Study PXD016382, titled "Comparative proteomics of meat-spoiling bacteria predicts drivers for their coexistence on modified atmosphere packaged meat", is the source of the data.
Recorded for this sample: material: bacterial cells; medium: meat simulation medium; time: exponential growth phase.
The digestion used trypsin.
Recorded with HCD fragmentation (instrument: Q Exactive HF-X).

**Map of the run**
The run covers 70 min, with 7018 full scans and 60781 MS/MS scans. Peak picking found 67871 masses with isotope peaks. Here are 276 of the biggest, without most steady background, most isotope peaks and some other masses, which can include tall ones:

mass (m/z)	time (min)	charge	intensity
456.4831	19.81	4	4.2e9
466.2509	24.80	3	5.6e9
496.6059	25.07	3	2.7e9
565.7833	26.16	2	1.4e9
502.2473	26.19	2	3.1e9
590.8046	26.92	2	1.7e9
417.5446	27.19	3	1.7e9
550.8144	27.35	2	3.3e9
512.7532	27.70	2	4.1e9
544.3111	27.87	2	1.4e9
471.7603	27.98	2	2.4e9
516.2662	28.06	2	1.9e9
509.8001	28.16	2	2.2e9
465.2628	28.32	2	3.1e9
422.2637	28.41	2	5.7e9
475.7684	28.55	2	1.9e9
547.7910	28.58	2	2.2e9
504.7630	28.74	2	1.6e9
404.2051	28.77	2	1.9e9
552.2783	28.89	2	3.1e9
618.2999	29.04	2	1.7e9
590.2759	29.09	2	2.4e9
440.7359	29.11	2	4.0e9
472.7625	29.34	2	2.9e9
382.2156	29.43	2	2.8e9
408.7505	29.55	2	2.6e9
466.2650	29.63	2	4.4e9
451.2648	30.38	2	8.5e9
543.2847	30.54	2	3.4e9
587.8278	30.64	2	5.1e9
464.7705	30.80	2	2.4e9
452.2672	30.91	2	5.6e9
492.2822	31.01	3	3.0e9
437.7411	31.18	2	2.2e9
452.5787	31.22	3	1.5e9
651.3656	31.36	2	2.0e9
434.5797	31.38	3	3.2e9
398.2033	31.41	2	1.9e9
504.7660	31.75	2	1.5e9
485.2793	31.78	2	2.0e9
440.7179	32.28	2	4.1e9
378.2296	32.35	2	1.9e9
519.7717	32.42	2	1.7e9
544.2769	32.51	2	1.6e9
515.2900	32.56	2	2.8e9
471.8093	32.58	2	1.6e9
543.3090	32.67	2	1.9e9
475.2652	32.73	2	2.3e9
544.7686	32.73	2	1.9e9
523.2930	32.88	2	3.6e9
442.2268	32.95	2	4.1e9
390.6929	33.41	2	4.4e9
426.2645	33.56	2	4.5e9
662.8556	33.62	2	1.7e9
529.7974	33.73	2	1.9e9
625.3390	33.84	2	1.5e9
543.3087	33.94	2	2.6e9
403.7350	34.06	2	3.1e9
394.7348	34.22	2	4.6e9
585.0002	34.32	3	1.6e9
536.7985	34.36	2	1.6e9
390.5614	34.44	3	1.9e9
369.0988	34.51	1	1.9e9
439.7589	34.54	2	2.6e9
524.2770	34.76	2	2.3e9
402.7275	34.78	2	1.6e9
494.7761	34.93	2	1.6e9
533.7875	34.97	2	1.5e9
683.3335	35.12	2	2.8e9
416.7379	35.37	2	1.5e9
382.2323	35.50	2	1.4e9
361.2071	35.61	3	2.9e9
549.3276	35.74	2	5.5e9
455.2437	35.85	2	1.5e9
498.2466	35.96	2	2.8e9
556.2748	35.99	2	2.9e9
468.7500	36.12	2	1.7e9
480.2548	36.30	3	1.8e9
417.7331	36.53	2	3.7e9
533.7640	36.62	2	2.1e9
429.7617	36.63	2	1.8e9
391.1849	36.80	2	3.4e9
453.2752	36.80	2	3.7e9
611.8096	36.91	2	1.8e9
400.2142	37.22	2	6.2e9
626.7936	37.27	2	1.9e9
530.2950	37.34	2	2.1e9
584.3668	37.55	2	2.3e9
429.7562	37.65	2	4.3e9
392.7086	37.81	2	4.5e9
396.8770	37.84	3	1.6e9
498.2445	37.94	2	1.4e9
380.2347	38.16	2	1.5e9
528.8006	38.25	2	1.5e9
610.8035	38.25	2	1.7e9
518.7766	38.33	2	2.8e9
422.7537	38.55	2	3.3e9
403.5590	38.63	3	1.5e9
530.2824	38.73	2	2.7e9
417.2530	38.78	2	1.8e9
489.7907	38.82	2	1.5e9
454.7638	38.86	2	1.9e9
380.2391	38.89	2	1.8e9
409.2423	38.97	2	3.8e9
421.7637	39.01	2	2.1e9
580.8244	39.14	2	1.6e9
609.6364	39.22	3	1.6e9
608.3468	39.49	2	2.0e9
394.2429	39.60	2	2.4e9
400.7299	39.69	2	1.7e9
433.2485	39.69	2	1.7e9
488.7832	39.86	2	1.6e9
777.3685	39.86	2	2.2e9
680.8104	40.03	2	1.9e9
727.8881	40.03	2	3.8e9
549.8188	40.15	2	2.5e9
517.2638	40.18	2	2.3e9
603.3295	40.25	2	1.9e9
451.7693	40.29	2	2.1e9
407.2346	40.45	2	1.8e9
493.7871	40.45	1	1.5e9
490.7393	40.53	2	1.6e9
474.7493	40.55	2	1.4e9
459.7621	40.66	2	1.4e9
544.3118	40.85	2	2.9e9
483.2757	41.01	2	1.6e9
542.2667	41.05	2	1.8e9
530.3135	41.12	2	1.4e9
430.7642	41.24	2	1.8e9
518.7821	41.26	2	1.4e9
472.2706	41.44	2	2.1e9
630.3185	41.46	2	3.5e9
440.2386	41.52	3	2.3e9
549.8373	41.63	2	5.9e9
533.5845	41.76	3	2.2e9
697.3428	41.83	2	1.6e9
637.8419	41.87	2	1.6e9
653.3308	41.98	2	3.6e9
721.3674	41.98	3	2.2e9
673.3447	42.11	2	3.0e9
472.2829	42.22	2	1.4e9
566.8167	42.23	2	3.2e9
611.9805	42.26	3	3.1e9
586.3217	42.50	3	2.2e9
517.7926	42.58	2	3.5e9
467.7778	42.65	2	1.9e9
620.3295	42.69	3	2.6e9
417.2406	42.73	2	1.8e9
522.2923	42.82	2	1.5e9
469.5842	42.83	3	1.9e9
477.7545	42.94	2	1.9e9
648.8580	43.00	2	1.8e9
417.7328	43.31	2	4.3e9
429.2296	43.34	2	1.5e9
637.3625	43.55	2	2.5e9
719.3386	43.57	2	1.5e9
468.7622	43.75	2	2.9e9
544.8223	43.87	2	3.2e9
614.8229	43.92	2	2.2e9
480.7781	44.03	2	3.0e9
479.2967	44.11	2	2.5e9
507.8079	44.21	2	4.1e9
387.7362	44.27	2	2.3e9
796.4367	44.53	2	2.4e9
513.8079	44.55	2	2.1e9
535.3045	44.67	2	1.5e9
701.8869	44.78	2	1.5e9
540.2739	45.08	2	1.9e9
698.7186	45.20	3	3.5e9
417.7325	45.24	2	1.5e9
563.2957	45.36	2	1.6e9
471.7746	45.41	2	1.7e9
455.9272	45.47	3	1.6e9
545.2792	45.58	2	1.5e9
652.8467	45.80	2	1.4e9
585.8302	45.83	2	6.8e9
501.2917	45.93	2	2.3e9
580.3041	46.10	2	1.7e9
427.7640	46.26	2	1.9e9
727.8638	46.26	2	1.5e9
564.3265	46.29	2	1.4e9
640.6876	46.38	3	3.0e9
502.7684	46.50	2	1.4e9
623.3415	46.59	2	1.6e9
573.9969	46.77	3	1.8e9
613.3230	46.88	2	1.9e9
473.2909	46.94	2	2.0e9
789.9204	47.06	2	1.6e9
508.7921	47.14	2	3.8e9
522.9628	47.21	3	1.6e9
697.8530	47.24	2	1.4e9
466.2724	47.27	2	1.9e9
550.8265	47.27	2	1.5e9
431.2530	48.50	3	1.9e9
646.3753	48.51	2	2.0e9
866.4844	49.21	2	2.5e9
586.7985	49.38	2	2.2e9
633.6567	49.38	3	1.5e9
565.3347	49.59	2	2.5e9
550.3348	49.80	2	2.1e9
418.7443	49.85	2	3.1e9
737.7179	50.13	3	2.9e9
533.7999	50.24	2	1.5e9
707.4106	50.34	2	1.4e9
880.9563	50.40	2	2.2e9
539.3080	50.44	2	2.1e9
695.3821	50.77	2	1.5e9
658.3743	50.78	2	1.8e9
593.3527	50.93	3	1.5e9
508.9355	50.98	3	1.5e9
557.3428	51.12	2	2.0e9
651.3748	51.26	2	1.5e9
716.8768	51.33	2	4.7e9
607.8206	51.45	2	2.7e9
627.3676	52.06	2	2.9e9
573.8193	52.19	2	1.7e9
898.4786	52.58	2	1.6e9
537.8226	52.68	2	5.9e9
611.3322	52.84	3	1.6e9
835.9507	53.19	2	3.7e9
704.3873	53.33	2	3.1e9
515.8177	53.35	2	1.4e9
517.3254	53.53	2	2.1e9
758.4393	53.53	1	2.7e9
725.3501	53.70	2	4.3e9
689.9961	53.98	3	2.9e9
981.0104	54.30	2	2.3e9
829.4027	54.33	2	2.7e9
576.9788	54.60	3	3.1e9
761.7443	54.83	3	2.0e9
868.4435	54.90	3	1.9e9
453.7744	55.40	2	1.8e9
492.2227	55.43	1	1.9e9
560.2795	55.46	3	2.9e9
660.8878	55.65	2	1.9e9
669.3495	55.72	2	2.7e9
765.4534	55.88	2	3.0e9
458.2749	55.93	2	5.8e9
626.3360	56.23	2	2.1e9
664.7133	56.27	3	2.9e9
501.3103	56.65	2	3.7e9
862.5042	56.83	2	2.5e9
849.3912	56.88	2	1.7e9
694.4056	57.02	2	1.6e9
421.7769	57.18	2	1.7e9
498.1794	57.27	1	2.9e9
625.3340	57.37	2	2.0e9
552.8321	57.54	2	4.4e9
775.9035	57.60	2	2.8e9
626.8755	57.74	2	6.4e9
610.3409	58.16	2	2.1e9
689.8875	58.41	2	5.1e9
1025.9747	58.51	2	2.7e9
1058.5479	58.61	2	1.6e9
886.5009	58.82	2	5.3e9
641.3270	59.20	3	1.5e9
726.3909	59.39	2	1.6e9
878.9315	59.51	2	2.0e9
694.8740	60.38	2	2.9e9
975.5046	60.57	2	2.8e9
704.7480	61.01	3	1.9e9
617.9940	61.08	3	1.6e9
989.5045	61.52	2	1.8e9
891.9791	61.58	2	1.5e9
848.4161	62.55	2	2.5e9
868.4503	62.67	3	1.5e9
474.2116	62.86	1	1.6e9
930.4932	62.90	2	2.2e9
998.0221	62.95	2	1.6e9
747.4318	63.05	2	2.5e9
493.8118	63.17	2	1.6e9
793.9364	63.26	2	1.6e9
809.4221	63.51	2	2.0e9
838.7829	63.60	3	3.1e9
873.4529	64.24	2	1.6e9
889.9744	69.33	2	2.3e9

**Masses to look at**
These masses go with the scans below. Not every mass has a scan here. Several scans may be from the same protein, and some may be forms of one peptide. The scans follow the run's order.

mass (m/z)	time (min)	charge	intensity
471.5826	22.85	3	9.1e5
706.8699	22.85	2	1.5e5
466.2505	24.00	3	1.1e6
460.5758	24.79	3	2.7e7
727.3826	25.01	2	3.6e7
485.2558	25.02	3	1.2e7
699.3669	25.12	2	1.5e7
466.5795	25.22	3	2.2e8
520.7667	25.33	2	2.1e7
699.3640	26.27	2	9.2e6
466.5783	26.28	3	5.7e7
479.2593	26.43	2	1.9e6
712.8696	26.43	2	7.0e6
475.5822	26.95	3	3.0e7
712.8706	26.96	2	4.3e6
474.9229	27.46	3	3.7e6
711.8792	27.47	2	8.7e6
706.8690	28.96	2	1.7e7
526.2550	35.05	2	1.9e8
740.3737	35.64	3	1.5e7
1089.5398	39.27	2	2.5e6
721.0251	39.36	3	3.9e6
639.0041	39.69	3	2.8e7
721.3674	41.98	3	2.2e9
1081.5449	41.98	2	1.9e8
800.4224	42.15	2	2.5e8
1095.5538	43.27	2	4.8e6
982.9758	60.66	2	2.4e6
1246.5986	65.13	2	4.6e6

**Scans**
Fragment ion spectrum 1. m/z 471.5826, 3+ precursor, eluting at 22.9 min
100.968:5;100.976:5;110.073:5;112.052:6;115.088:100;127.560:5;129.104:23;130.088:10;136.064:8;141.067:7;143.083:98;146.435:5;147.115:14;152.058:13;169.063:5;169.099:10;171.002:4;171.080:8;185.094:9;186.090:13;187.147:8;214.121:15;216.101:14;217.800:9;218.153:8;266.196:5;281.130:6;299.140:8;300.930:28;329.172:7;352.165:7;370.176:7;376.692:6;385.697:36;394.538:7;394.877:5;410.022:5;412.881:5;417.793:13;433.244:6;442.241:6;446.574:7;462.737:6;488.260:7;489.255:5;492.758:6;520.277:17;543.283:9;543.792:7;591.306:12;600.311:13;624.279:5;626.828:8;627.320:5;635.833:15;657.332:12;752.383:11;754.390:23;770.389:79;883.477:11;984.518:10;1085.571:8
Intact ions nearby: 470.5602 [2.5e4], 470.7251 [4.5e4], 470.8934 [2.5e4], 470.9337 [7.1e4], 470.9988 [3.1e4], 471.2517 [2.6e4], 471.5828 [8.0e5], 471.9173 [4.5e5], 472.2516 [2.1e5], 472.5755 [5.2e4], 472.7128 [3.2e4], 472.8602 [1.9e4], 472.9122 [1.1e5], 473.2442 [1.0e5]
Annotated peaks: 115.088 [a2], 143.083 [b2], 770.389 [y8], 385.697 [y8^2], 129.104 [y1-18], 520.277 [y6], 214.121 [b3], 635.833 [y13^2], 147.115 [y1], 216.101 [int. NT], 600.311 [y12^2], 186.090 [int. AN], 657.332 [y7], 591.306 [y12-18^2], 883.477 [y9], 752.383 [y8-18], 984.518 [y10], 130.088 [y1-17], 543.283 [y11^2], 626.828 [y13-18^2], 218.153 [y2], 1085.571 [y11], 329.172 [y7^2], 376.692 [y8-18^2], 442.241 [y9^2], 433.244 [y5], 492.758 [y10^2], 627.320 [y13-17^2], 110.073 [Imm-H]
Candidates:
#1 AAANTTLP(ox)HSSGAAK, high

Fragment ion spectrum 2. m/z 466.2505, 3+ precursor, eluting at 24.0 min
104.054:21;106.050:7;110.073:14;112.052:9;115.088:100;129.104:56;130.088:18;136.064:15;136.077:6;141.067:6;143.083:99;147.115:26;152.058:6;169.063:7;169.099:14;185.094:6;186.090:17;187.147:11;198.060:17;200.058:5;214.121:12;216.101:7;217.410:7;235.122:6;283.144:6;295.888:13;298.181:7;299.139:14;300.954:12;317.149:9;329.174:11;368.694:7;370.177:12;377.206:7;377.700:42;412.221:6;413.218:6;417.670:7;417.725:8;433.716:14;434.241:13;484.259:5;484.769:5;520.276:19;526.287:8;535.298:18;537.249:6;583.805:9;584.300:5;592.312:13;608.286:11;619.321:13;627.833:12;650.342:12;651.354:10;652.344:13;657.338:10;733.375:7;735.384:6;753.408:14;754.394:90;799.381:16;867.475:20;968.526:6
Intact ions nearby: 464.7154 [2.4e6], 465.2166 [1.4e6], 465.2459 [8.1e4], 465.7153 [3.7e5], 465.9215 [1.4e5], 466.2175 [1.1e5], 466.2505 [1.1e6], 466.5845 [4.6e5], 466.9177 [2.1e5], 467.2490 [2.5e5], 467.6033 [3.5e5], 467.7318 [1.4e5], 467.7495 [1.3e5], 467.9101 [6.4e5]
Against scan 1, the neutral mass is about 16.00 Da lighter. Shared peaks include scan 1's b2, b3, y1, y6, y7 and y7^2. Moved by the same mass, divided by the ion's charge: scan 1's y8 to 754.394, y8^2 to 377.700, y9 to 867.475, y9^2 to 434.241, y10 to 968.526.
Annotated peaks: 115.088 [a2], 143.083 [b2], 754.394 [y8], 129.104 [y1-18], 377.700 [y8^2], 147.115 [y1], 867.475 [y9], 520.276 [y6], 130.088 [y1-17], 186.090 [int. AN], 110.073 [Imm-H], 299.139 [int. NTT-18], 434.241 [y9^2], 592.312 [y12^2], 619.321 [y13-17^2], 214.121 [b3], 627.833 [y13^2], 329.174 [y7^2], 657.338 [y7], 317.149 [int. NTT], 583.805 [y12-17^2], 526.287 [y11-18^2], 216.101 [int. NT], 368.694 [y8-18^2], 537.249 [int. PHSSGA], 968.526 [y10], 235.122 [int. PH], 484.769 [y10^2]
Candidates:
#1 AAANTTLPHSSGAAK, very high

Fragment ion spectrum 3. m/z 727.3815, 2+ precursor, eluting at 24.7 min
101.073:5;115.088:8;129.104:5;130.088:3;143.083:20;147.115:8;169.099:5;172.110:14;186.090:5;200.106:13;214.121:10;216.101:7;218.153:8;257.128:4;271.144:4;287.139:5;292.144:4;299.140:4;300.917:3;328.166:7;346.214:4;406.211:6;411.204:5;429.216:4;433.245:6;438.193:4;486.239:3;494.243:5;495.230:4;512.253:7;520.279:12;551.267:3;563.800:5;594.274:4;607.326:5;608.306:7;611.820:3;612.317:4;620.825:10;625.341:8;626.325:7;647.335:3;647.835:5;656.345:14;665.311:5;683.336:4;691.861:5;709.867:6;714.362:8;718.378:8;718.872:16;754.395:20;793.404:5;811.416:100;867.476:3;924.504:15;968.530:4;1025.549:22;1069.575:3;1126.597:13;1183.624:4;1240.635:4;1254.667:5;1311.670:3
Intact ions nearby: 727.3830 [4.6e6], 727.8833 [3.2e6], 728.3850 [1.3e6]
Against scan 2, this peptide measures about 57.02 Da heavier. Shared peaks include that scan's b2, b3, y1 and y6. Shifted by that mass, divided by the ion's charge: that scan's y7 to 714.362, y8 to 811.416, y8^2 to 406.211, y9 to 924.504, y10 to 1025.549.
Annotated peaks: 811.416 [y8], 1025.549 [y10], 143.083 [b2], 718.872 [precursor-17^2], 924.504 [y9], 656.345 [y13^2], 1126.597 [y11], 200.106 [int. GAA], 520.279 [y6], 214.121 [b3], 620.825 [y12^2], 115.088 [a2], 714.362 [y7], 718.378 [precursor-18^2], 625.341 [b7-18], 147.115 [y1], 218.153 [y2], 328.166 [b4], 512.253 [b6-18], 626.325 [b7-17], 216.101 [int. NT], 406.211 [y8^2], 433.245 [y5], 563.800 [y11^2], 793.404 [y8-18], 186.090 [int. AN], 411.204 [b5-18], 647.835 [y13-17^2], 691.861 [y14^2], 287.139 [int. ANT], 129.104 [y1-18], 612.317 [y12-17^2], 429.216 [b5], 1240.635 [y12], 594.274 [int. PH(cam)SSGA], 346.214 [y4], 257.128 [int. AAN], 292.144 [int. PH(cam)], 611.820 [y12-18^2], 130.088 [y1-17], 1311.670 [y13], 647.335 [y13-18^2]
Candidates:
#1 AAANTTLPH(cam)SSGAAK, high

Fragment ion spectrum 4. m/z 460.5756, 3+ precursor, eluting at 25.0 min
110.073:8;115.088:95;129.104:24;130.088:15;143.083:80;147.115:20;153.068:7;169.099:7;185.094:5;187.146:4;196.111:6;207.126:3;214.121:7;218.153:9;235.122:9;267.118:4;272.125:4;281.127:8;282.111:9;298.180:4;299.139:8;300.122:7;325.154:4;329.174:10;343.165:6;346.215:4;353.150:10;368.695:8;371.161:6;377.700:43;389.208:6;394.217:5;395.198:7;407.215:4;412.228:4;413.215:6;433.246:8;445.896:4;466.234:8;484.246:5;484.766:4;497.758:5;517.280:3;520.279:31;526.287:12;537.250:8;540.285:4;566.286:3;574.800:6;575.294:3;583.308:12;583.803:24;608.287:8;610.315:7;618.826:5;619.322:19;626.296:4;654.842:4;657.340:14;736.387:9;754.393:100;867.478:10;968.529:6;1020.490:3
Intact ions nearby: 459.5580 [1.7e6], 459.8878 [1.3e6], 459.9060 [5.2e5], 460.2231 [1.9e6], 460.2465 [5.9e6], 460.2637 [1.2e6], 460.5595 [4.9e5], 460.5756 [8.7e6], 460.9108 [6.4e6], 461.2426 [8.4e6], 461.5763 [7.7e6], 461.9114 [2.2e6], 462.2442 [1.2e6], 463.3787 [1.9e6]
Compared with scan 2, the neutral mass is about 17.02 Da lighter. Recurring here: scan 2's y6, y7, y7^2, y8, y8^2, y9, y10 and y10^2. Shifted by that mass, divided by the ion's charge: scan 2's y12^2 to 583.803, y13^2 to 619.322.
Annotated peaks: 754.393 [y8], 115.088 [a2], 143.083 [b2], 377.700 [y8^2], 520.279 [y6], 583.803 [y12^2], 129.104 [y1-18], 147.115 [y1], 619.322 [y13^2], 130.088 [y1-17], 657.340 [y7], 526.287 [y11-18^2], 329.174 [y7^2], 867.478 [y9], 235.122 [int. PH], 218.153 [y2], 282.111 [int. N(-nh3)TT-18], 736.387 [y8-18], 433.246 [y5], 537.250 [int. PHSSGA], 110.073 [Imm-H], 368.695 [y8-18^2], 300.122 [int. N(-nh3)TT], 214.121 [b3], 610.315 [y13-18^2], 413.215 [y13^3], 968.529 [y10], 574.800 [y12-18^2], 371.161 [int. AN(-nh3)TT], 196.111 [b3-18], 346.215 [y4], 654.842 [y14^2], 484.766 [y10^2], 575.294 [y12-17^2], 207.126 [int. PH-28]
Candidates:
#1 AAAN(-nh3)TTLPHSSGAAK, moderate

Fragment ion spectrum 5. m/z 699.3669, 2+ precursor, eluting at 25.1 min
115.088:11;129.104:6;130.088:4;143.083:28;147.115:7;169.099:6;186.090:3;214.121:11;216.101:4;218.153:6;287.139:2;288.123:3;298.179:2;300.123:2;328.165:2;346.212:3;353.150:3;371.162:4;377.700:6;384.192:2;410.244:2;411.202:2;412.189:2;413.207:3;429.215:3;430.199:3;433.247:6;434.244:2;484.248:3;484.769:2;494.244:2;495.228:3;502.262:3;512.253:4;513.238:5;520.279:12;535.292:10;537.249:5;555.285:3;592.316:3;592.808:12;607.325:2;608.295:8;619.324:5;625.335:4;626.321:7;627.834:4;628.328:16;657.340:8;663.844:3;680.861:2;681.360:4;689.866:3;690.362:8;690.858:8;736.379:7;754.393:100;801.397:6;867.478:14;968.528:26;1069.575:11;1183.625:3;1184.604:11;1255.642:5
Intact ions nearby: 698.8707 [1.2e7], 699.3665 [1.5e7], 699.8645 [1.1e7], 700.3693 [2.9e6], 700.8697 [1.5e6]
Annotated peaks: 754.393 [y8], 143.083 [b2], 968.528 [y10], 867.478 [y9], 520.279 [y6], 115.088 [a2], 214.121 [b3], 1069.575 [y11], 535.292 [y11^2], 657.340 [y7], 690.858 [precursor-17^2 13C], 690.362 [precursor-17^2], 147.115 [y1], 736.379 [y8-18], 626.321 [b7-17], 218.153 [y2], 377.700 [y8^2], 433.247 [y5], 129.104 [y1-18], 619.324 [y13-17^2], 513.238 [b6-17], 537.249 [int. PHSSGA], 512.253 [b6-18], 627.834 [y13^2], 130.088 [y1-17], 625.335 [b7-18], 216.101 [int. NT], 592.316 [y12^2], 689.866 [precursor-18^2], 186.090 [int. AN], 1183.625 [y12], 346.212 [y4], 429.215 [b5], 434.244 [y9^2], 287.139 [int. ANT], 412.189 [b5-17], 328.165 [b4], 484.769 [y10^2], 411.202 [b5-18]
Candidates:
#1 AAANTTLPHSSGAAK via the M+1 peak, moderate
#2 AAAN(deam)TTLPHSSGAAK, very low
A deamidated peptide is hard to tell from a heavier isotope of the unmodified one.

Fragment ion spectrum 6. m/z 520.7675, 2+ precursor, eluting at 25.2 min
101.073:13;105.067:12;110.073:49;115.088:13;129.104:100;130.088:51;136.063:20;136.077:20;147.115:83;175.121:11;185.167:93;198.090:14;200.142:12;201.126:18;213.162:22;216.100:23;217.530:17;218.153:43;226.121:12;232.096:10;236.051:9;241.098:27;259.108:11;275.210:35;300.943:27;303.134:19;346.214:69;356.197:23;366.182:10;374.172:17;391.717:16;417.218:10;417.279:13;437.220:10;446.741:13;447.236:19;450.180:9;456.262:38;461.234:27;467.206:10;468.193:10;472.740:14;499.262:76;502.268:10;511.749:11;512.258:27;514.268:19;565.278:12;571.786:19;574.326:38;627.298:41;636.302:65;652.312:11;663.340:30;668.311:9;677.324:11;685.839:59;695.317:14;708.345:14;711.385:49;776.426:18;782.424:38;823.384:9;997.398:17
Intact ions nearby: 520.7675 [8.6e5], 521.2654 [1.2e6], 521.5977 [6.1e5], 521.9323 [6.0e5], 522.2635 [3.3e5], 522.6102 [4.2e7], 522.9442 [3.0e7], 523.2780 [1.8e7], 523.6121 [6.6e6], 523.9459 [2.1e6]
Annotated peaks: 129.104 [y1-18], 147.115 [y1], 346.214 [y4], 130.088 [y1-17], 110.073 [Imm-H], 711.385 [y7], 218.153 [y2], 782.424 [y8], 574.326 [y6], 461.234 [y5], 512.258 [precursor-17^2], 241.098 [b2-18], 356.197 [y7^2], 447.236 [y9-17^2], 201.126 [y2-17], 391.717 [y8^2], 695.317 [b6], 101.073 [Imm-Q], 446.741 [y9-18^2], 200.142 [y2-18], 259.108 [b2], 437.220 [int. AHLD], 467.206 [b4], 366.182 [int. HLD], 450.180 [b4-17], 823.384 [b8]
Candidates:
#1 (carb)-SQAHLDAGAK, high

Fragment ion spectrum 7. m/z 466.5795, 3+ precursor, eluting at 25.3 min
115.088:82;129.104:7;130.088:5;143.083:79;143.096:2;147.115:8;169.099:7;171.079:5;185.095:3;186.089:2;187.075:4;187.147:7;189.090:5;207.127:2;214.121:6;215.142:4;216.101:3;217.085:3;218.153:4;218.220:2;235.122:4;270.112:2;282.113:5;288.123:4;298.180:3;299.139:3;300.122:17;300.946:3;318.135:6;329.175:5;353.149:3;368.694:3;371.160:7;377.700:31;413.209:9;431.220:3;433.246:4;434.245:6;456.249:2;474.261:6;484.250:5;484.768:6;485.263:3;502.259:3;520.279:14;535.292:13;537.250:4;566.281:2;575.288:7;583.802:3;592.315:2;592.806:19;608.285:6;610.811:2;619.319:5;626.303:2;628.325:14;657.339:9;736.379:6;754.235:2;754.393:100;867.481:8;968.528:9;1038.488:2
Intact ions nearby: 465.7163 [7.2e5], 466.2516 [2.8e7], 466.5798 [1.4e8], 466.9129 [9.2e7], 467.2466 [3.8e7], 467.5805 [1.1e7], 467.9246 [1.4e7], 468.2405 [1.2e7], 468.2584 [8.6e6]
Relative to scan 2, this peptide measures about 0.99 Da heavier. The peaks in common include scan 2's y7, y7^2, y8, y8^2, y9, y9^2, y10 and y10^2. Moved by the same mass, divided by the ion's charge: scan 2's y12^2 to 592.806, y13^2 to 628.325.
Annotated peaks: 754.393 [y8], 115.088 [a2], 143.083 [b2], 377.700 [y8^2], 592.806 [y12^2], 300.122 [int. N(deam)TT-18], 520.279 [y6], 628.325 [y13^2], 535.292 [y11^2], 968.528 [y10], 657.339 [y7], 147.115 [y1], 867.481 [y9], 129.104 [y1-18], 187.147 [int. TL-28], 318.135 [int. N(deam)TT], 484.768 [y10^2], 214.121 [b3], 736.379 [y8-18], 434.245 [y9^2], 619.319 [y13-18^2], 329.175 [y7^2], 189.090 [int. N(deam)T-28], 130.088 [y1-17], 235.122 [int. PH], 187.075 [int. AN(deam)], 288.123 [int. AN(deam)T], 433.246 [y5], 215.142 [int. TL], 537.250 [int. PHSSGA], 218.153 [y2], 368.694 [y8-18^2], 431.220 [int. N(deam)TTL], 583.802 [y12-18^2], 217.085 [int. N(deam)T], 216.101 [int. SGA], 270.112 [int. AN(deam)T-18], 207.127 [int. PH-28]
Candidates:
#1 AAAN(deam)TTLPHSSGAAK, very high

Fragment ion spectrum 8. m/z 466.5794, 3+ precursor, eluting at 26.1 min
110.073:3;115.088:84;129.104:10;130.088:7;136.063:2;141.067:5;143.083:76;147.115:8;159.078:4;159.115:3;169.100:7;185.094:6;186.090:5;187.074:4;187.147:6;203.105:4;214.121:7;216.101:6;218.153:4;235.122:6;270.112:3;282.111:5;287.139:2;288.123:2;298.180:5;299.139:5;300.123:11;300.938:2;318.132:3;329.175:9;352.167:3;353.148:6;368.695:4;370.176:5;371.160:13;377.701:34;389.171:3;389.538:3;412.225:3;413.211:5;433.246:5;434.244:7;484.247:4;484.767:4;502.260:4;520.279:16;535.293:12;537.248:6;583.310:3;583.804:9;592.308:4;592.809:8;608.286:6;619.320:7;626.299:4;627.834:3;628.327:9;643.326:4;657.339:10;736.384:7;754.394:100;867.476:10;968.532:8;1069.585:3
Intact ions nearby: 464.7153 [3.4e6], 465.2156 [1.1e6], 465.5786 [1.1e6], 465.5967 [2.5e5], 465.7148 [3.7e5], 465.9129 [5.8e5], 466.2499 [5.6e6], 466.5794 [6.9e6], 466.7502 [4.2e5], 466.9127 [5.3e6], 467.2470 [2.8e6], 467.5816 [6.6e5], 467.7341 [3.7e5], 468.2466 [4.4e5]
Same precursor as scan 7. Shared peaks include scan 7's y8^2, y9, y9^2, y10, y10^2, y11^2, y12^2 and y13^2.
Annotated peaks: 754.394 [y8], 115.088 [a2], 143.083 [b2], 377.701 [y8^2], 520.279 [y6], 535.293 [y11^2], 300.123 [int. N(deam)TT-18], 129.104 [y1-18], 867.476 [y9], 657.339 [y7], 329.175 [y7^2], 583.804 [y12-18^2], 628.327 [y13^2], 592.809 [y12^2], 147.115 [y1], 968.532 [y10], 214.121 [b3], 434.244 [y9^2], 130.088 [y1-17], 736.384 [y8-18], 619.320 [y13-18^2], 216.101 [int. SGA], 537.248 [int. PHSSGA], 185.094 [int. TT-18], 235.122 [int. PH], 433.246 [y5], 484.767 [y10^2], 218.153 [y2], 187.074 [int. AN(deam)], 368.695 [y8-18^2], 159.078 [int. AN(deam)-28], 203.105 [int. TT], 318.132 [int. N(deam)TT], 1069.585 [y11], 270.112 [int. AN(deam)T-18], 389.171 [int. AN(deam)TT], 110.073 [Imm-H], 288.123 [int. AN(deam)T], 287.139 [int. SGAA]
Candidates:
#1 AAAN(deam)TTLPHSSGAAK, very high

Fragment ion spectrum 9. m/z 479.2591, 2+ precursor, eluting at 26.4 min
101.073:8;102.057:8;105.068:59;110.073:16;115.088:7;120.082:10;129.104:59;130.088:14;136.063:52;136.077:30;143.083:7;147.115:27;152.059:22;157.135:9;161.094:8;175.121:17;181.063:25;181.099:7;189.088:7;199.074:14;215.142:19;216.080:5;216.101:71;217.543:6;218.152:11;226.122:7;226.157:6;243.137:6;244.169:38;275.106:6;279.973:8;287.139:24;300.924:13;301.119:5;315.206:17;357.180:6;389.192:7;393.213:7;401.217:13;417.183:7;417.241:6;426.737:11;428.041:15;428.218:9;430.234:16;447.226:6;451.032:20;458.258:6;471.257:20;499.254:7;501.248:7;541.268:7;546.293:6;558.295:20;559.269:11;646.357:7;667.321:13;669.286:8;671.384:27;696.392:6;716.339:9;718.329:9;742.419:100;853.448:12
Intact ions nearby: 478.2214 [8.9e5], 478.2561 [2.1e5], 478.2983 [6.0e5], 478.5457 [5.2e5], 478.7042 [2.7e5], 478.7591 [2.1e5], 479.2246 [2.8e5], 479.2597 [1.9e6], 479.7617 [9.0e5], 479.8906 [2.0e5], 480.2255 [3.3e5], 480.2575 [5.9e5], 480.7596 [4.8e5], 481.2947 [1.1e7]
Annotated peaks: 742.419 [y7], 216.101 [b2], 129.104 [y1-18], 244.169 [y2], 147.115 [y1], 671.384 [y6], 287.139 [b3], 558.295 [y5], 315.206 [y3], 430.234 [y4], 130.088 [y1-17], 199.074 [b2-17], 853.448 [y8-17], 426.737 [y8-18^2], 428.218 [int. ALQD], 101.073 [Imm-Q], 541.268 [y5-17], 226.157 [y2-18], 357.180 [int. LQD]
Candidates:
#1 SQALQDAPK, very high

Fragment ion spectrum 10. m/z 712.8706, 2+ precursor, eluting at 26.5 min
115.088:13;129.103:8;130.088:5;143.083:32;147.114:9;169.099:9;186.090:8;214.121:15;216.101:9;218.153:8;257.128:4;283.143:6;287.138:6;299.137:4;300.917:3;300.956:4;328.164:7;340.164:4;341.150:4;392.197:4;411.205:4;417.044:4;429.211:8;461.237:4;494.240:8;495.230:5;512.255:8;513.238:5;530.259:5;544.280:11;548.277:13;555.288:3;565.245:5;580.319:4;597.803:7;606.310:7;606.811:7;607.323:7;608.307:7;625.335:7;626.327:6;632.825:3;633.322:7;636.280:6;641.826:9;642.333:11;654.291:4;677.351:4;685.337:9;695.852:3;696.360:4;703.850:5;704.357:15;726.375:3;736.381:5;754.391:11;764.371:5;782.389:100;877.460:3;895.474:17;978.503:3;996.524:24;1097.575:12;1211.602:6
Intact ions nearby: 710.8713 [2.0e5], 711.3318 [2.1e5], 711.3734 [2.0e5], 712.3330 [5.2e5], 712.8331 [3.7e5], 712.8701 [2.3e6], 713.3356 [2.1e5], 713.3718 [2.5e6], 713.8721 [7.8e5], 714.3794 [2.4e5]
Compared with scan 2, the neutral mass is about 28.00 Da heavier. Recurring here: that scan's b2, b3 and y1. Moved by the same mass: scan 2's y6 to 548.277, y7 to 685.337, y8 to 782.389, y9 to 895.474, y10 to 996.524.
Annotated peaks: 782.389 [y8], 143.083 [b2], 996.524 [y10], 895.474 [y9], 704.357 [precursor-17^2], 214.121 [b3], 548.277 [y6], 115.088 [a2], 1097.575 [y11], 642.333 [y13^2 13C], 147.114 [y1], 641.826 [y13^2], 685.337 [y7], 216.101 [int. NT], 429.211 [b5], 129.103 [y1-18], 186.090 [int. AN], 512.255 [b6-18], 218.153 [y2], 328.164 [b4], 606.811 [y12^2 13C], 597.803 [y12-17^2], 625.335 [b7-18], 606.310 [y12^2], 633.322 [y13-17^2], 287.138 [int. ANT], 626.327 [b7-17], 1211.602 [y12], 130.088 [y1-17], 764.371 [y8-18], 565.245 [int. PHSS(fo)GA], 513.238 [b6-17], 530.259 [b6], 257.128 [int. AAN], 677.351 [y14^2], 461.237 [y5], 411.205 [b5-18], 632.825 [y13-18^2], 877.460 [b9], 978.503 [y10-18]
Candidates:
#1 AAANTTLPHSS(fo)GAAK, moderate
#2 AAANTTLPHS(fo)SGAAK, very low
These differ only in where the modification sits.

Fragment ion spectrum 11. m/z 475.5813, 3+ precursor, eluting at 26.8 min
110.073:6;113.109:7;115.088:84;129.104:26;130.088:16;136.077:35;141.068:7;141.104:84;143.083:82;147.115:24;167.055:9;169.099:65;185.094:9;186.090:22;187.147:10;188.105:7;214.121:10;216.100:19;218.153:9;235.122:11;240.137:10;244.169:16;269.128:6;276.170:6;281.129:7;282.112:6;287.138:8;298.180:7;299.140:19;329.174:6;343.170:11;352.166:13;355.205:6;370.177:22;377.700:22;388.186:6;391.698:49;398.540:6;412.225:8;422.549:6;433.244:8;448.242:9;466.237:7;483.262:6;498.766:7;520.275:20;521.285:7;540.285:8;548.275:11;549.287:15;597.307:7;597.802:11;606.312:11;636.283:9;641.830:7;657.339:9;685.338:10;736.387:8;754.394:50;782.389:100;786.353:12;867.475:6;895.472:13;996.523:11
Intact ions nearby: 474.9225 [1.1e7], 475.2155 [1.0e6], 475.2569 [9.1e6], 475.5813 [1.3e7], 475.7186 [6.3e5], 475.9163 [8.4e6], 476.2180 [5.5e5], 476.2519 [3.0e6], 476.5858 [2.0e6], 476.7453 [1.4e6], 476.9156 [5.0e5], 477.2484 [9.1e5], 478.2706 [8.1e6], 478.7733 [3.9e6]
Relative to scan 2, the neutral mass is about 27.99 Da heavier. The peaks in common include scan 2's b2, b3 and y1. Shifted by that mass, divided by the ion's charge: that scan's y6 to 548.275, y7 to 685.338, y7^2 to 343.170, y8 to 782.389, y8^2 to 391.698.
Annotated peaks: 782.389 [y8], 115.088 [a2], 143.083 [b2], 391.698 [y8^2], 129.104 [y1-18], 147.115 [y1], 186.090 [int. AN], 216.100 [int. NT], 130.088 [y1-17], 549.287 [y11^2], 895.472 [y9], 235.122 [int. PH], 343.170 [y7^2], 597.802 [y12-17^2], 606.312 [y12^2], 996.523 [y10], 548.275 [y6], 214.121 [b3], 685.338 [y7], 218.153 [y2], 448.242 [y9^2], 287.138 [int. ANT], 540.285 [y11-18^2], 433.244 [y5], 597.307 [y12-18^2], 498.766 [y10^2], 188.105 [int. NT-28], 641.830 [y13^2], 110.073 [Imm-H], 269.128 [int. ANT-18], 388.186 [int. ANTT]
Candidates:
#1 AAANTTLPHS(fo)SGAAK, low
#2 AAANTT(fo)LPHSSGAAK, very low
These differ only in where the modification sits.

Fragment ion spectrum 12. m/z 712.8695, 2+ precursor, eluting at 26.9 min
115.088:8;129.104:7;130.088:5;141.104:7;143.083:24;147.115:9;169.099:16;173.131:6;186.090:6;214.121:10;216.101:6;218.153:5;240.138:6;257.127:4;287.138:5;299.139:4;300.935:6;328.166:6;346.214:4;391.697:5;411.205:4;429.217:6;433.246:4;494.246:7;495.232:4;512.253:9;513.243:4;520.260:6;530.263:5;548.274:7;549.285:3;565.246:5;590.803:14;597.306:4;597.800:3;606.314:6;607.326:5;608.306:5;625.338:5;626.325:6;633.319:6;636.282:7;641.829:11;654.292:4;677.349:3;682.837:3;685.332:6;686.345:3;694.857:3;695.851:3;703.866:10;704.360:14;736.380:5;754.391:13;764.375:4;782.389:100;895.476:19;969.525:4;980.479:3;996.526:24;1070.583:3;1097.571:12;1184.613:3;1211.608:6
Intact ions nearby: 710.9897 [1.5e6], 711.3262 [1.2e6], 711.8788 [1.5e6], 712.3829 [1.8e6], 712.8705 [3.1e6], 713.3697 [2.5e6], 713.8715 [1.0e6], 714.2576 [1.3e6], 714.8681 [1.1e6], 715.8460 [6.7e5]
Compared with scan 2, the neutral mass is about 27.99 Da heavier. Shared peaks include that scan's b2, b3 and y1. Shifted by that mass, divided by the ion's charge: that scan's y6 to 548.274, y7 to 685.332, y8 to 782.389, y8^2 to 391.697, y9 to 895.476.
Annotated peaks: 782.389 [y8], 996.526 [y10], 143.083 [b2], 895.476 [y9], 704.360 [precursor-17^2], 1097.571 [y11], 641.829 [y13^2], 214.121 [b3], 703.866 [precursor-18^2], 512.253 [b6-18], 147.115 [y1], 115.088 [a2], 129.104 [y1-18], 548.274 [y6], 186.090 [int. AN], 685.332 [y7], 216.101 [int. NT], 328.166 [b4], 429.217 [b5], 626.325 [b7-17], 606.314 [y12^2], 633.319 [y13-17^2], 1211.608 [y12], 625.338 [b7-18], 218.153 [y2], 287.138 [int. ANT], 530.263 [b6], 130.088 [y1-17], 565.246 [int. PHS(fo)SGA], 391.697 [y8^2], 411.205 [b5-18], 257.127 [int. AAN], 346.214 [y4], 597.306 [y12-18^2], 764.375 [y8-18], 433.246 [y5], 513.243 [b6-17], 597.800 [y12-17^2], 677.349 [y14^2], 549.285 [y11^2]
Candidates:
#1 AAANTTLPHS(fo)SGAAK, high
#2 AAANTTLPHSS(fo)GAAK, very low
These differ only in where the modification sits.

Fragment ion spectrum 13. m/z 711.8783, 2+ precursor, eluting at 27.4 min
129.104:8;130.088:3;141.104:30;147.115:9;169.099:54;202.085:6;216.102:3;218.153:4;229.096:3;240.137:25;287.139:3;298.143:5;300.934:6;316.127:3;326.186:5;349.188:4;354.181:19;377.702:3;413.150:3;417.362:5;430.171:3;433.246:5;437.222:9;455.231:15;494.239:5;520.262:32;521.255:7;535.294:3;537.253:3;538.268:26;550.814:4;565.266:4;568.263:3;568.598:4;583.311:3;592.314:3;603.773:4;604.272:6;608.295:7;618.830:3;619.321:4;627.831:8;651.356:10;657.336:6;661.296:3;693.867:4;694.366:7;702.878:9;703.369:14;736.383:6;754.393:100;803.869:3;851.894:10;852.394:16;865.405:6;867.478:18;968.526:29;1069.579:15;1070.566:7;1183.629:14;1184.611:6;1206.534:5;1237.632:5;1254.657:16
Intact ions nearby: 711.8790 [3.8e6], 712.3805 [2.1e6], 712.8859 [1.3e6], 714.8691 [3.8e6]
Compared with scan 2, the neutral mass is about 26.01 Da heavier. Recurring here: scan 2's y1, y7, y8, y8^2, y9, y10, y12^2 and y13^2. Moved by the same mass: scan 2's b2 to 169.099, b3 to 240.137.
Annotated peaks: 754.393 [y8], 169.099 [b2], 141.104 [a2], 968.526 [y10], 538.268 [b6-18], 240.137 [b3], 354.181 [b4], 867.478 [y9], 1254.657 [y13], 1069.579 [y11], 455.231 [b5], 703.369 [precursor-17^2], 1183.629 [y12], 651.356 [b7-18], 702.878 [precursor-18^2], 147.115 [y1], 437.222 [b5-18], 129.104 [y1-18], 627.831 [y13^2], 736.383 [y8-18], 657.336 [y7], 1237.632 [y13-17], 326.186 [a4], 433.246 [y5], 218.153 [y2], 619.321 [y13-17^2], 130.088 [y1-17], 216.102 [int. NT], 618.830 [y13-18^2], 287.139 [int. ANT], 592.314 [y12^2], 377.702 [y8^2], 583.311 [y12-18^2], 535.294 [y11^2]
Candidates:
#1 (+26)-AAANTTLPHSSGAAK, high

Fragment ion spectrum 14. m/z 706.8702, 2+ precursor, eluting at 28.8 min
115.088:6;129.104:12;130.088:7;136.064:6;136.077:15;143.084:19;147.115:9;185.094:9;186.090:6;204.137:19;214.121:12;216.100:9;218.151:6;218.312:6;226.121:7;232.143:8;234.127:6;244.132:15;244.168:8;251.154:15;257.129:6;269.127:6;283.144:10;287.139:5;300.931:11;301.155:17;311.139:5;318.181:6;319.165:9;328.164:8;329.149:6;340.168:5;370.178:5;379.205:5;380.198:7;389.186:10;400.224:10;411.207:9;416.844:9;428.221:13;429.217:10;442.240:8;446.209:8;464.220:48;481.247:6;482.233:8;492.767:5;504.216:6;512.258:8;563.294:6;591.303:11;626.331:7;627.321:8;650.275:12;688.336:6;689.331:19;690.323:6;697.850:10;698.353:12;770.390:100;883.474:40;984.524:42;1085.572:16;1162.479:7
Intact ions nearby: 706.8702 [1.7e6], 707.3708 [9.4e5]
Annotated peaks: 770.390 [y8], 984.524 [y10], 883.474 [y9], 143.084 [b2], 1085.572 [y11], 129.104 [y1-18], 698.353 [precursor-17^2], 214.121 [b3], 591.303 [y12-18^2], 429.217 [b5], 411.207 [b5-18], 147.115 [y1], 216.100 [int. NT], 482.233 [b10-17^2], 512.258 [b6-18], 627.321 [y13-17^2], 442.240 [y9^2], 328.164 [b4], 130.088 [y1-17], 115.088 [a2], 186.090 [int. AN], 218.151 [y2], 269.127 [int. ANT-18], 257.129 [int. AAN], 311.139 [b4-17], 287.139 [int. ANT], 492.767 [y10^2]
Candidates:
#1 AAANTTLP(ox)HSSGAAK, very low
#2 AAANTTLPH(ox)SSGAAK, very low
These differ only in where the modification sits.

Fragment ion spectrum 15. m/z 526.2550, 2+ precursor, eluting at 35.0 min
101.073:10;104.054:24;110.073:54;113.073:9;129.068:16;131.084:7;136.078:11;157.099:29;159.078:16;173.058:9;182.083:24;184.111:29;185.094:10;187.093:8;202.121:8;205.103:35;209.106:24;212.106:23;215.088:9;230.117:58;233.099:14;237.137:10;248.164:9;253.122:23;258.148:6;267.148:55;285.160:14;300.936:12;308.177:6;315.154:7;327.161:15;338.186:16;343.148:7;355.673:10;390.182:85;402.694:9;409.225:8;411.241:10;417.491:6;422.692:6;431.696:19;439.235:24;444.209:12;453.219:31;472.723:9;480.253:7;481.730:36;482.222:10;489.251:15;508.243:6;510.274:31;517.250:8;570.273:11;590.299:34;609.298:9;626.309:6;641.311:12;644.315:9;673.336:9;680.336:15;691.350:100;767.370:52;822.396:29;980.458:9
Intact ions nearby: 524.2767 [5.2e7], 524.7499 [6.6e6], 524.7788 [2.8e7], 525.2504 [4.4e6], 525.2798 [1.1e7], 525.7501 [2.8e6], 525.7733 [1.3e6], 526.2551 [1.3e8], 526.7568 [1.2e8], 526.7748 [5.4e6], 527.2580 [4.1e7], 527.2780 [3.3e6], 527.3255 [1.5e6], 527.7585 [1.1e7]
Annotated peaks: 691.350 [y6], 390.182 [y3], 230.117 [b3], 110.073 [Imm-H], 481.730 [y9-18^2], 205.103 [int. TM-28], 590.299 [y5], 453.219 [y8-18^2], 822.396 [y7], 209.106 [int. HA], 182.083 [y1], 104.054 [Imm-M], 439.235 [int. TTVH], 212.106 [b3-18], 253.122 [y2], 159.078 [int. GT], 129.068 [b2], 338.186 [int. TVH], 489.251 [y4], 233.099 [int. TM], 136.078 [Imm-Y], 101.073 [a2], 237.137 [int. VH], 402.694 [y7-18^2], 215.088 [int. TM-18], 980.458 [y9], 673.336 [y6-18], 644.315 [b7-18], 409.225 [int. TVHA], 202.121 [a3], 517.250 [precursor-18^2], 131.084 [int. GT-28], 343.148 [b4-18], 308.177 [int. VHA]
Candidates:
#1 AGTMTTVHAY, very high

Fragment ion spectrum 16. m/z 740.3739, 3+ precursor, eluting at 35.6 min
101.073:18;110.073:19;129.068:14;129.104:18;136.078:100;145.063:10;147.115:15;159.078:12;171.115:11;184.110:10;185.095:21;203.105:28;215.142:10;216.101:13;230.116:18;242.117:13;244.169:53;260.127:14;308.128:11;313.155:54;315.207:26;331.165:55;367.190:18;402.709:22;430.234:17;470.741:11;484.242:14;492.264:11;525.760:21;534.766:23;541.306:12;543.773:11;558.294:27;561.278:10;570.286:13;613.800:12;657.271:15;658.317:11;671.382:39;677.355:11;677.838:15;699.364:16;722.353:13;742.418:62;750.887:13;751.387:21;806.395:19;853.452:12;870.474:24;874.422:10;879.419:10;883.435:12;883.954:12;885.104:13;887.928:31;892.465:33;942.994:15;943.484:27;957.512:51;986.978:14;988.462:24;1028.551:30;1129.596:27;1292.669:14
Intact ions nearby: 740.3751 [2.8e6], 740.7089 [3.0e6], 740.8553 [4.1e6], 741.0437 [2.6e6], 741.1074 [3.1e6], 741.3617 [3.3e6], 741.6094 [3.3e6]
Annotated peaks: 136.078 [Imm-Y], 742.418 [y7], 244.169 [y2], 957.512 [y9], 671.382 [y6], 892.465 [y17-18^2], 1028.551 [y10], 203.105 [int. TT], 1129.596 [y11], 558.294 [y5], 315.207 [y3], 870.474 [y8], 988.462 [b19^2], 185.095 [int. TT-18], 751.387 [y14^2 13C], 110.073 [Imm-H], 101.073 [a2], 129.104 [y1-18], 230.116 [b3], 430.234 [y4], 147.115 [y1], 986.978 [y18-17^2], 1292.669 [y12], 129.068 [b2], 260.127 [int. TAS], 242.117 [int. TAS-18], 216.101 [int. SQ], 750.887 [y14^2], 853.452 [y8-17], 159.078 [int. GT], 470.741 [y9-17^2]
Candidates:
#1 AGTM(cam)TTVHAYTASQALQDAPK, very low
#2 AGTMTTVH(cam)AYTASQALQDAPK, very low
#3 (cam)-AGTMTTVHAYTASQALQDAPK, very low
These differ only in where the modification sits.

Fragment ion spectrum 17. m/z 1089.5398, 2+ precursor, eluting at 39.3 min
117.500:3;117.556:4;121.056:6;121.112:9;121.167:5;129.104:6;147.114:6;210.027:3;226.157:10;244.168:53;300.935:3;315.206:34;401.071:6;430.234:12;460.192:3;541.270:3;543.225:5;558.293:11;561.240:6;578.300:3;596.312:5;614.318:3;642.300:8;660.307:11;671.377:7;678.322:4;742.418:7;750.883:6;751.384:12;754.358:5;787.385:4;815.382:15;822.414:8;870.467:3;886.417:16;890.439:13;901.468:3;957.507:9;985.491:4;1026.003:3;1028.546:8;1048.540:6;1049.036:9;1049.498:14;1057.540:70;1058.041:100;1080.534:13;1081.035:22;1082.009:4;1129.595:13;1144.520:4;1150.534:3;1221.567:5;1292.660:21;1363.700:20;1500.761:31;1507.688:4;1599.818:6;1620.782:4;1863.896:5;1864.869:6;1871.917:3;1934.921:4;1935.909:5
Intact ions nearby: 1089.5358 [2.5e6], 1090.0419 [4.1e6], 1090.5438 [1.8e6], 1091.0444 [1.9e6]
Against scan 9, the neutral mass is about 1220.56 Da heavier. Recurring here: that scan's y1, y2, y3, y4, y5, y6 and y7. Shifted by that mass: that scan's b3 to 1507.688 (b15 here).
Annotated peaks: 1058.041 [precursor-64^2 13C], 1057.540 [precursor-64^2], 244.168 [y2], 315.206 [y3], 1500.761 [y14], 1081.035 [precursor-17^2], 1292.660 [y12], 1363.700 [y13], 886.417 [b9], 815.382 [b8], 1080.534 [precursor-18^2], 1129.595 [y11], 430.234 [y4], 751.384 [b8-64], 660.307 [b7-18], 558.293 [y5], 226.157 [y2-18], 957.507 [y9], 1028.546 [y10], 822.414 [b9-64], 742.418 [y7], 671.377 [y6], 561.240 [b6-18], 147.114 [y1], 129.104 [y1-18], 1599.818 [y15], 750.883 [y14^2], 1935.909 [b19 13C], 754.358 [b15^2], 1221.567 [b12], 678.322 [b7], 787.385 [a8], 1934.921 [b19], 1507.688 [b15], 1620.782 [b16], 1150.534 [b11], 901.468 [y17^2], 460.192 [b5-18], 870.467 [y8], 541.270 [y5-17], 614.318 [b7-64]
Candidates:
#1 AGTM(ox)TTVHAYTASQALQDAPK, very high

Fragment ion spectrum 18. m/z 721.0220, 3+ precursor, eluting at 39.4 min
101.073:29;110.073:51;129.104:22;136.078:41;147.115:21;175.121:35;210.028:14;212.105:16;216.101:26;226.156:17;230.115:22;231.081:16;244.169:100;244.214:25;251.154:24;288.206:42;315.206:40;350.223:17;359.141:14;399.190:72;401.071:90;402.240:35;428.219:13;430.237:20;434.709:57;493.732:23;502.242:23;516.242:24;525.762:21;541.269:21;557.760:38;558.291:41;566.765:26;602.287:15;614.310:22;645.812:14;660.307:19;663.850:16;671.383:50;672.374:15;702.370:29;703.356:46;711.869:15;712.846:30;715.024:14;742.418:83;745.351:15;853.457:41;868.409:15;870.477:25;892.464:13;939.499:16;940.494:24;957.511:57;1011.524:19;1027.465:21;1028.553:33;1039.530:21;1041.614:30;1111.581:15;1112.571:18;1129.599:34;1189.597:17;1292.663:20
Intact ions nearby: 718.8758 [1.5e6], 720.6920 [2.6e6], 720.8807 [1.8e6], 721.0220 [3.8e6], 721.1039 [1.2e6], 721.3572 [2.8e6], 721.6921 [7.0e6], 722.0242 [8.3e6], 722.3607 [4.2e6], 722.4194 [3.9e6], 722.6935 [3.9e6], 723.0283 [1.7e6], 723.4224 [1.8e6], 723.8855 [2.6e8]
Annotated peaks: no ion series assigned
Candidates: unknown

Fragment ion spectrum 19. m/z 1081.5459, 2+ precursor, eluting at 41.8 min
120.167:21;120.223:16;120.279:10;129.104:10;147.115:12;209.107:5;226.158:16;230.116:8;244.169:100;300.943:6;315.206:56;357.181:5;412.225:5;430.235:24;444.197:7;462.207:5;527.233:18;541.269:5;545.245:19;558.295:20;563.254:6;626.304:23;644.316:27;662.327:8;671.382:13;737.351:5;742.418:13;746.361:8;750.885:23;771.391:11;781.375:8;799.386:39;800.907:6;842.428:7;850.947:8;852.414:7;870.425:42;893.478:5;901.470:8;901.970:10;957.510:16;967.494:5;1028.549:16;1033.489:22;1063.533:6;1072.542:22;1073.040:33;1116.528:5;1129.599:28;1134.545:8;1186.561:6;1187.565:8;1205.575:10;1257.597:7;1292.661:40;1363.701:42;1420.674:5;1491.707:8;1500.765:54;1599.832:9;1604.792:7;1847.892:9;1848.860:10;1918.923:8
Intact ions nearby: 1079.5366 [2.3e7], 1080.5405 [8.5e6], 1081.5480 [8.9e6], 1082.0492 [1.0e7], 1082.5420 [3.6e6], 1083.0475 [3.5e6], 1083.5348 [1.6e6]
Against scan 17, this peptide measures about 15.99 Da lighter. Recurring here: that scan's y10, y11, y12, y13, y14, y14^2, y15 and y17^2. Moved by the same mass: that scan's b7 to 662.327, b8 to 799.386, b9 to 870.425, b11 to 1134.545, b12 to 1205.575.
Annotated peaks: 244.169 [y2], 315.206 [y3], 1500.765 [y14], 870.425 [b9], 1363.701 [y13], 1292.661 [y12], 799.386 [b8], 1073.040 [precursor-17^2], 1129.599 [y11], 644.316 [b7-18], 430.235 [y4], 750.885 [y14^2], 1033.489 [b10], 1072.542 [precursor-18^2], 558.295 [y5], 545.245 [b6-18], 1028.549 [y10], 957.510 [y9], 226.158 [y2-18], 742.418 [y7], 671.382 [y6], 147.115 [y1], 771.391 [a8], 901.970 [y17^2 13C], 129.104 [y1-18], 1205.575 [b12], 1599.832 [y15], 1847.892 [b18], 1918.923 [b19], 662.327 [b7], 230.116 [b3], 1491.707 [b15], 901.470 [y17^2], 1187.565 [b12-18], 746.361 [b15^2], 781.375 [b8-18], 1134.545 [b11], 850.947 [y16^2], 444.197 [b5-18], 842.428 [y16-17^2], 1604.792 [b16], 852.414 [b9-18], 563.254 [b6], 737.351 [b15-18^2], 1420.674 [b14], 357.181 [int. LQD], 1116.528 [b11-18], 209.107 [int. HA], 462.207 [b5], 541.269 [y5-17], 412.225 [y4-18]
Candidates:
#1 AGTMTTVHAYTASQALQDAPK, very high

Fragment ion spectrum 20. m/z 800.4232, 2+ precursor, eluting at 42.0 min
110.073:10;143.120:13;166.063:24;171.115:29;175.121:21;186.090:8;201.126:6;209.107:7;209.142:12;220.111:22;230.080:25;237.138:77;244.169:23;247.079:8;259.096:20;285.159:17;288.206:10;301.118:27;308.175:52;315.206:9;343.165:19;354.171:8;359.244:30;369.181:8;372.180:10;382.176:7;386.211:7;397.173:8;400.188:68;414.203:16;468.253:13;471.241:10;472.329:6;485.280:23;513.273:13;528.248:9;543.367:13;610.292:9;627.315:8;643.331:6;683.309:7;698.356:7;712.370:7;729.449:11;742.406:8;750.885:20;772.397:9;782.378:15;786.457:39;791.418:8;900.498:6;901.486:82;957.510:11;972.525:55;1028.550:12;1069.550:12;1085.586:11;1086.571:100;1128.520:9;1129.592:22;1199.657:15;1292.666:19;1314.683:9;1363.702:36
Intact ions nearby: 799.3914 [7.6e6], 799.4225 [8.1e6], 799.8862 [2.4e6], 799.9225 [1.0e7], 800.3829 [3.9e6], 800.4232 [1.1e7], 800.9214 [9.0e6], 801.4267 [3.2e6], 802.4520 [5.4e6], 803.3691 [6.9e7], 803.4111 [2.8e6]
Against scan 19, the neutral mass is about 562.25 Da lighter. The peaks in common include scan 19's y2, y3, y9, y10, y11, y12, y13 and y14^2. Shifted by that mass: that scan's b8 to 237.138 (b2 here), b9 to 308.175 (b3 here), b10 to 471.241 (b4 here), b12 to 643.331 (b6 here).
Annotated peaks: 237.138 [b2], 308.175 [b3], 1363.702 [y13], 244.169 [y2], 1129.592 [y11], 750.885 [y14^2], 1292.666 [y12], 1028.550 [y10], 209.142 [a2], 957.510 [y9], 110.073 [Imm-H], 471.241 [b4], 315.206 [y3], 791.418 [precursor-18^2], 643.331 [b6]
Candidates:
#1 VHAYTASQALQDAPK, very high

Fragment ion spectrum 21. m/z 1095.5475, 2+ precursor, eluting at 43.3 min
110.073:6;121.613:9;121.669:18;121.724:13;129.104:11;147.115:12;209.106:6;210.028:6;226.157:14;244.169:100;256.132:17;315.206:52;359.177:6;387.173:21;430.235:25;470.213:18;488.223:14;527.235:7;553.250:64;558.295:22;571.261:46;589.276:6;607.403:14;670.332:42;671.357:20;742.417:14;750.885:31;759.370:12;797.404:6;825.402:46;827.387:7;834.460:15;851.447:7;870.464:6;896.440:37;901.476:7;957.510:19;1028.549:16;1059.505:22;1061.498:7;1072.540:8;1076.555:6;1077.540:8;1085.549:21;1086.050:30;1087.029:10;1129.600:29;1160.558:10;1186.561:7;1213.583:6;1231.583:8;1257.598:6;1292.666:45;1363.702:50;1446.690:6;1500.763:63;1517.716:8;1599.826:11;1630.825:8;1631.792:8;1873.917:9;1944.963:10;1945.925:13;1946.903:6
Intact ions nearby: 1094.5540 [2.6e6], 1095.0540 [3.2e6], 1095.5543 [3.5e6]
Annotated peaks: 244.169 [y2], 1500.763 [y14], 315.206 [y3], 1363.702 [y13], 1292.666 [y12], 750.885 [y14^2], 1129.600 [y11], 430.235 [y4], 558.295 [y5], 957.510 [y9], 1028.549 [y10], 742.417 [y7], 226.157 [y2-18], 147.115 [y1], 129.104 [y1-18], 1599.826 [y15], 1087.029 [precursor-17^2], 901.476 [y17^2], 827.387 [b8], 209.106 [int. HA], 1946.903 [b19], 110.073 [Imm-H]
Candidates:
#1 AGT(fo)MTTVHAYTASQALQDAPK, low
#2 (fo)-AGTMTTVHAYTASQALQDAPK, very low
#3 AGTMT(fo)TVHAYTASQALQDAPK, very low
#4 AGTMTT(fo)VHAYTASQALQDAPK, very low
These differ only in where the modification sits.

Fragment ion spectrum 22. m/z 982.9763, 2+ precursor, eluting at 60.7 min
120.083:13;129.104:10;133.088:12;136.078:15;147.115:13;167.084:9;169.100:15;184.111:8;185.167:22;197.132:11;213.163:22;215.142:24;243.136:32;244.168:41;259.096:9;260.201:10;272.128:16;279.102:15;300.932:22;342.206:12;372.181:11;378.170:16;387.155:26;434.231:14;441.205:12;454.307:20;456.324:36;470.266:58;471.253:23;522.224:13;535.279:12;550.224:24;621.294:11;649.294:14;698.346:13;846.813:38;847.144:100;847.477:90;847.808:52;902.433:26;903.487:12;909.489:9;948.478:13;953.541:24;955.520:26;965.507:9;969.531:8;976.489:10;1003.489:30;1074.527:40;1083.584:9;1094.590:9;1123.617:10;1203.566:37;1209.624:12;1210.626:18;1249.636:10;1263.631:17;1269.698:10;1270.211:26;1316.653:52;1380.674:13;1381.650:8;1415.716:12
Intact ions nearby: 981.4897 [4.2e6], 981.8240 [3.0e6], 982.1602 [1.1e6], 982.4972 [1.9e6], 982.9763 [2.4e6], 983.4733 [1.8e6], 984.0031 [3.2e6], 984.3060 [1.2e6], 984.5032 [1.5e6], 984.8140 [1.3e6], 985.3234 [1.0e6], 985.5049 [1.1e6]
Annotated peaks: 1316.653 [y12], 1074.527 [y10], 1203.566 [y11], 1003.489 [y9], 902.433 [y8], 387.155 [b4], 550.224 [b5], 272.128 [b3], 378.170 [int. VDY], 136.078 [Imm-Y], 649.294 [b6], 434.231 [y4], 147.115 [y1], 522.224 [a5], 120.083 [Imm-F], 698.346 [y6], 342.206 [int. VLE], 535.279 [y5], 1415.716 [y13], 621.294 [a6], 129.104 [y1-18]
Candidates:
#1 DGVDYVLEATGFYTSAEK, very high

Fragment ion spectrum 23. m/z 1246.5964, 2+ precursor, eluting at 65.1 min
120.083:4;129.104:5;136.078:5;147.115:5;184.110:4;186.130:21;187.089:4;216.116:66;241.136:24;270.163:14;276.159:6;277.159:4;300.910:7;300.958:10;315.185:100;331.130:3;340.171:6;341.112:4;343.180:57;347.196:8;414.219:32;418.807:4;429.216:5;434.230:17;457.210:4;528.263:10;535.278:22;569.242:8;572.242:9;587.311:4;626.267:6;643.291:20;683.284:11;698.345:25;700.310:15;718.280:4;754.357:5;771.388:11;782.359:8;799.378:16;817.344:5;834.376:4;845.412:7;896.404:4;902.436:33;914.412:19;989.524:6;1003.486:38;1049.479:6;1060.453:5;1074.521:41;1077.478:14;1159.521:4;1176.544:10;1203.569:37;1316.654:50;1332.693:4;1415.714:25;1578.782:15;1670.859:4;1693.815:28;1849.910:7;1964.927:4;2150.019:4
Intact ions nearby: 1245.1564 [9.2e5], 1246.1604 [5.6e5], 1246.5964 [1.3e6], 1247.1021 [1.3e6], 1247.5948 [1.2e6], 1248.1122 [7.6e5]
Annotated peaks: 315.185 [a2], 216.116 [a1], 343.180 [b2], 1316.654 [y12], 1074.521 [y10], 1003.486 [y9], 1203.569 [y11], 902.436 [y8], 414.219 [b3], 1693.815 [y15], 1415.714 [y13], 698.345 [y6], 535.278 [y5], 643.291 [b5], 914.412 [b8], 434.230 [y4], 799.378 [b7], 700.310 [b6], 1578.782 [y14], 1077.478 [b9], 771.388 [a7], 683.284 [b6-17], 528.263 [b4], 1176.544 [b10], 347.196 [y3], 782.359 [b7-17], 1849.910 [y17], 845.412 [y7], 626.267 [b5-17], 1049.479 [a9], 276.159 [y2], 147.115 [y1], 129.104 [y1-18], 136.078 [Imm-Y], 1060.453 [b9-17], 2150.019 [y20], 1159.521 [b10-17], 120.083 [Imm-F], 896.404 [b8-18], 1964.927 [y18]
Candidates:
#1 (cam)-WVANDGVDYVLEATGFYTSAEK, low

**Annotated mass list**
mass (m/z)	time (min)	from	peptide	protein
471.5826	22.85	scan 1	AAANTTLP(ox)HSSGAAK	gap
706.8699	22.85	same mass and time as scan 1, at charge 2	AAANTTLP(ox)HSSGAAK	gap
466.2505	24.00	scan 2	AAANTTLPHSSGAAK	gap
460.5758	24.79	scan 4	AAAN(-nh3)TTLPHSSGAAK (uncertain)	gap, if the peptide is right
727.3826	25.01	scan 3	AAANTTLPH(cam)SSGAAK	gap
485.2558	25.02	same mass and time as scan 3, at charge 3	AAANTTLPH(cam)SSGAAK	gap
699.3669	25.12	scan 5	AAANTTLPHSSGAAK via the M+1 peak (uncertain)	gap
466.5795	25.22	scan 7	AAAN(deam)TTLPHSSGAAK	gap
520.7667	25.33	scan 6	(carb)-SQAHLDAGAK	gap
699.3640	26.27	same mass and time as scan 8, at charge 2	AAAN(deam)TTLPHSSGAAK	gap
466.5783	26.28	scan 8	AAAN(deam)TTLPHSSGAAK	gap
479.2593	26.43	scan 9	SQALQDAPK	gap
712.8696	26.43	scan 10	AAANTTLPHSS(fo)GAAK (site uncertain)	gap
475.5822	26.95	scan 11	AAANTTLPHS(fo)SGAAK (uncertain)	gap, if the peptide is right
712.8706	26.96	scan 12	AAANTTLPHS(fo)SGAAK (site uncertain)	gap
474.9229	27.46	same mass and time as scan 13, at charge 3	(+26)-AAANTTLPHSSGAAK	gap
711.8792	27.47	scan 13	(+26)-AAANTTLPHSSGAAK	gap
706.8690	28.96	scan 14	AAANTTLP(ox)HSSGAAK (only a guess)	gap, if the peptide is right
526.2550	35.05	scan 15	AGTMTTVHAY	gap
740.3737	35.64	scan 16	AGTM(cam)TTVHAYTASQALQDAPK (only a guess)	gap, if the peptide is right
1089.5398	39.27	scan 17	AGTM(ox)TTVHAYTASQALQDAPK	gap
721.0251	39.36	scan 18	unassigned	-
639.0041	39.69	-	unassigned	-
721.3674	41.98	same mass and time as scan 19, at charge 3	AGTMTTVHAYTASQALQDAPK	gap
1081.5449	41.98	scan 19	AGTMTTVHAYTASQALQDAPK	gap
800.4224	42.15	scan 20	VHAYTASQALQDAPK	gap
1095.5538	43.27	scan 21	AGT(fo)MTTVHAYTASQALQDAPK (site uncertain)	gap
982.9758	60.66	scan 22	DGVDYVLEATGFYTSAEK	gap
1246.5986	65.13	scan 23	(cam)-WVANDGVDYVLEATGFYTSAEK (only a guess)	gap, if the peptide is right

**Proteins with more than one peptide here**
- Scans 1, 2, 3, 5, 6, 7, 8, 9, 10, 12, 13, 15, 17, 19, 20, 21 and 22: 7 peptides of Glyceraldehyde-3-phosphate dehydrogenase (gap, A0AB35FY40). These scans cover residues 93-120, 175-195 and 206-220 of its 338 residues. Scans 4, 11, 14, 16 and 23 may belong here too.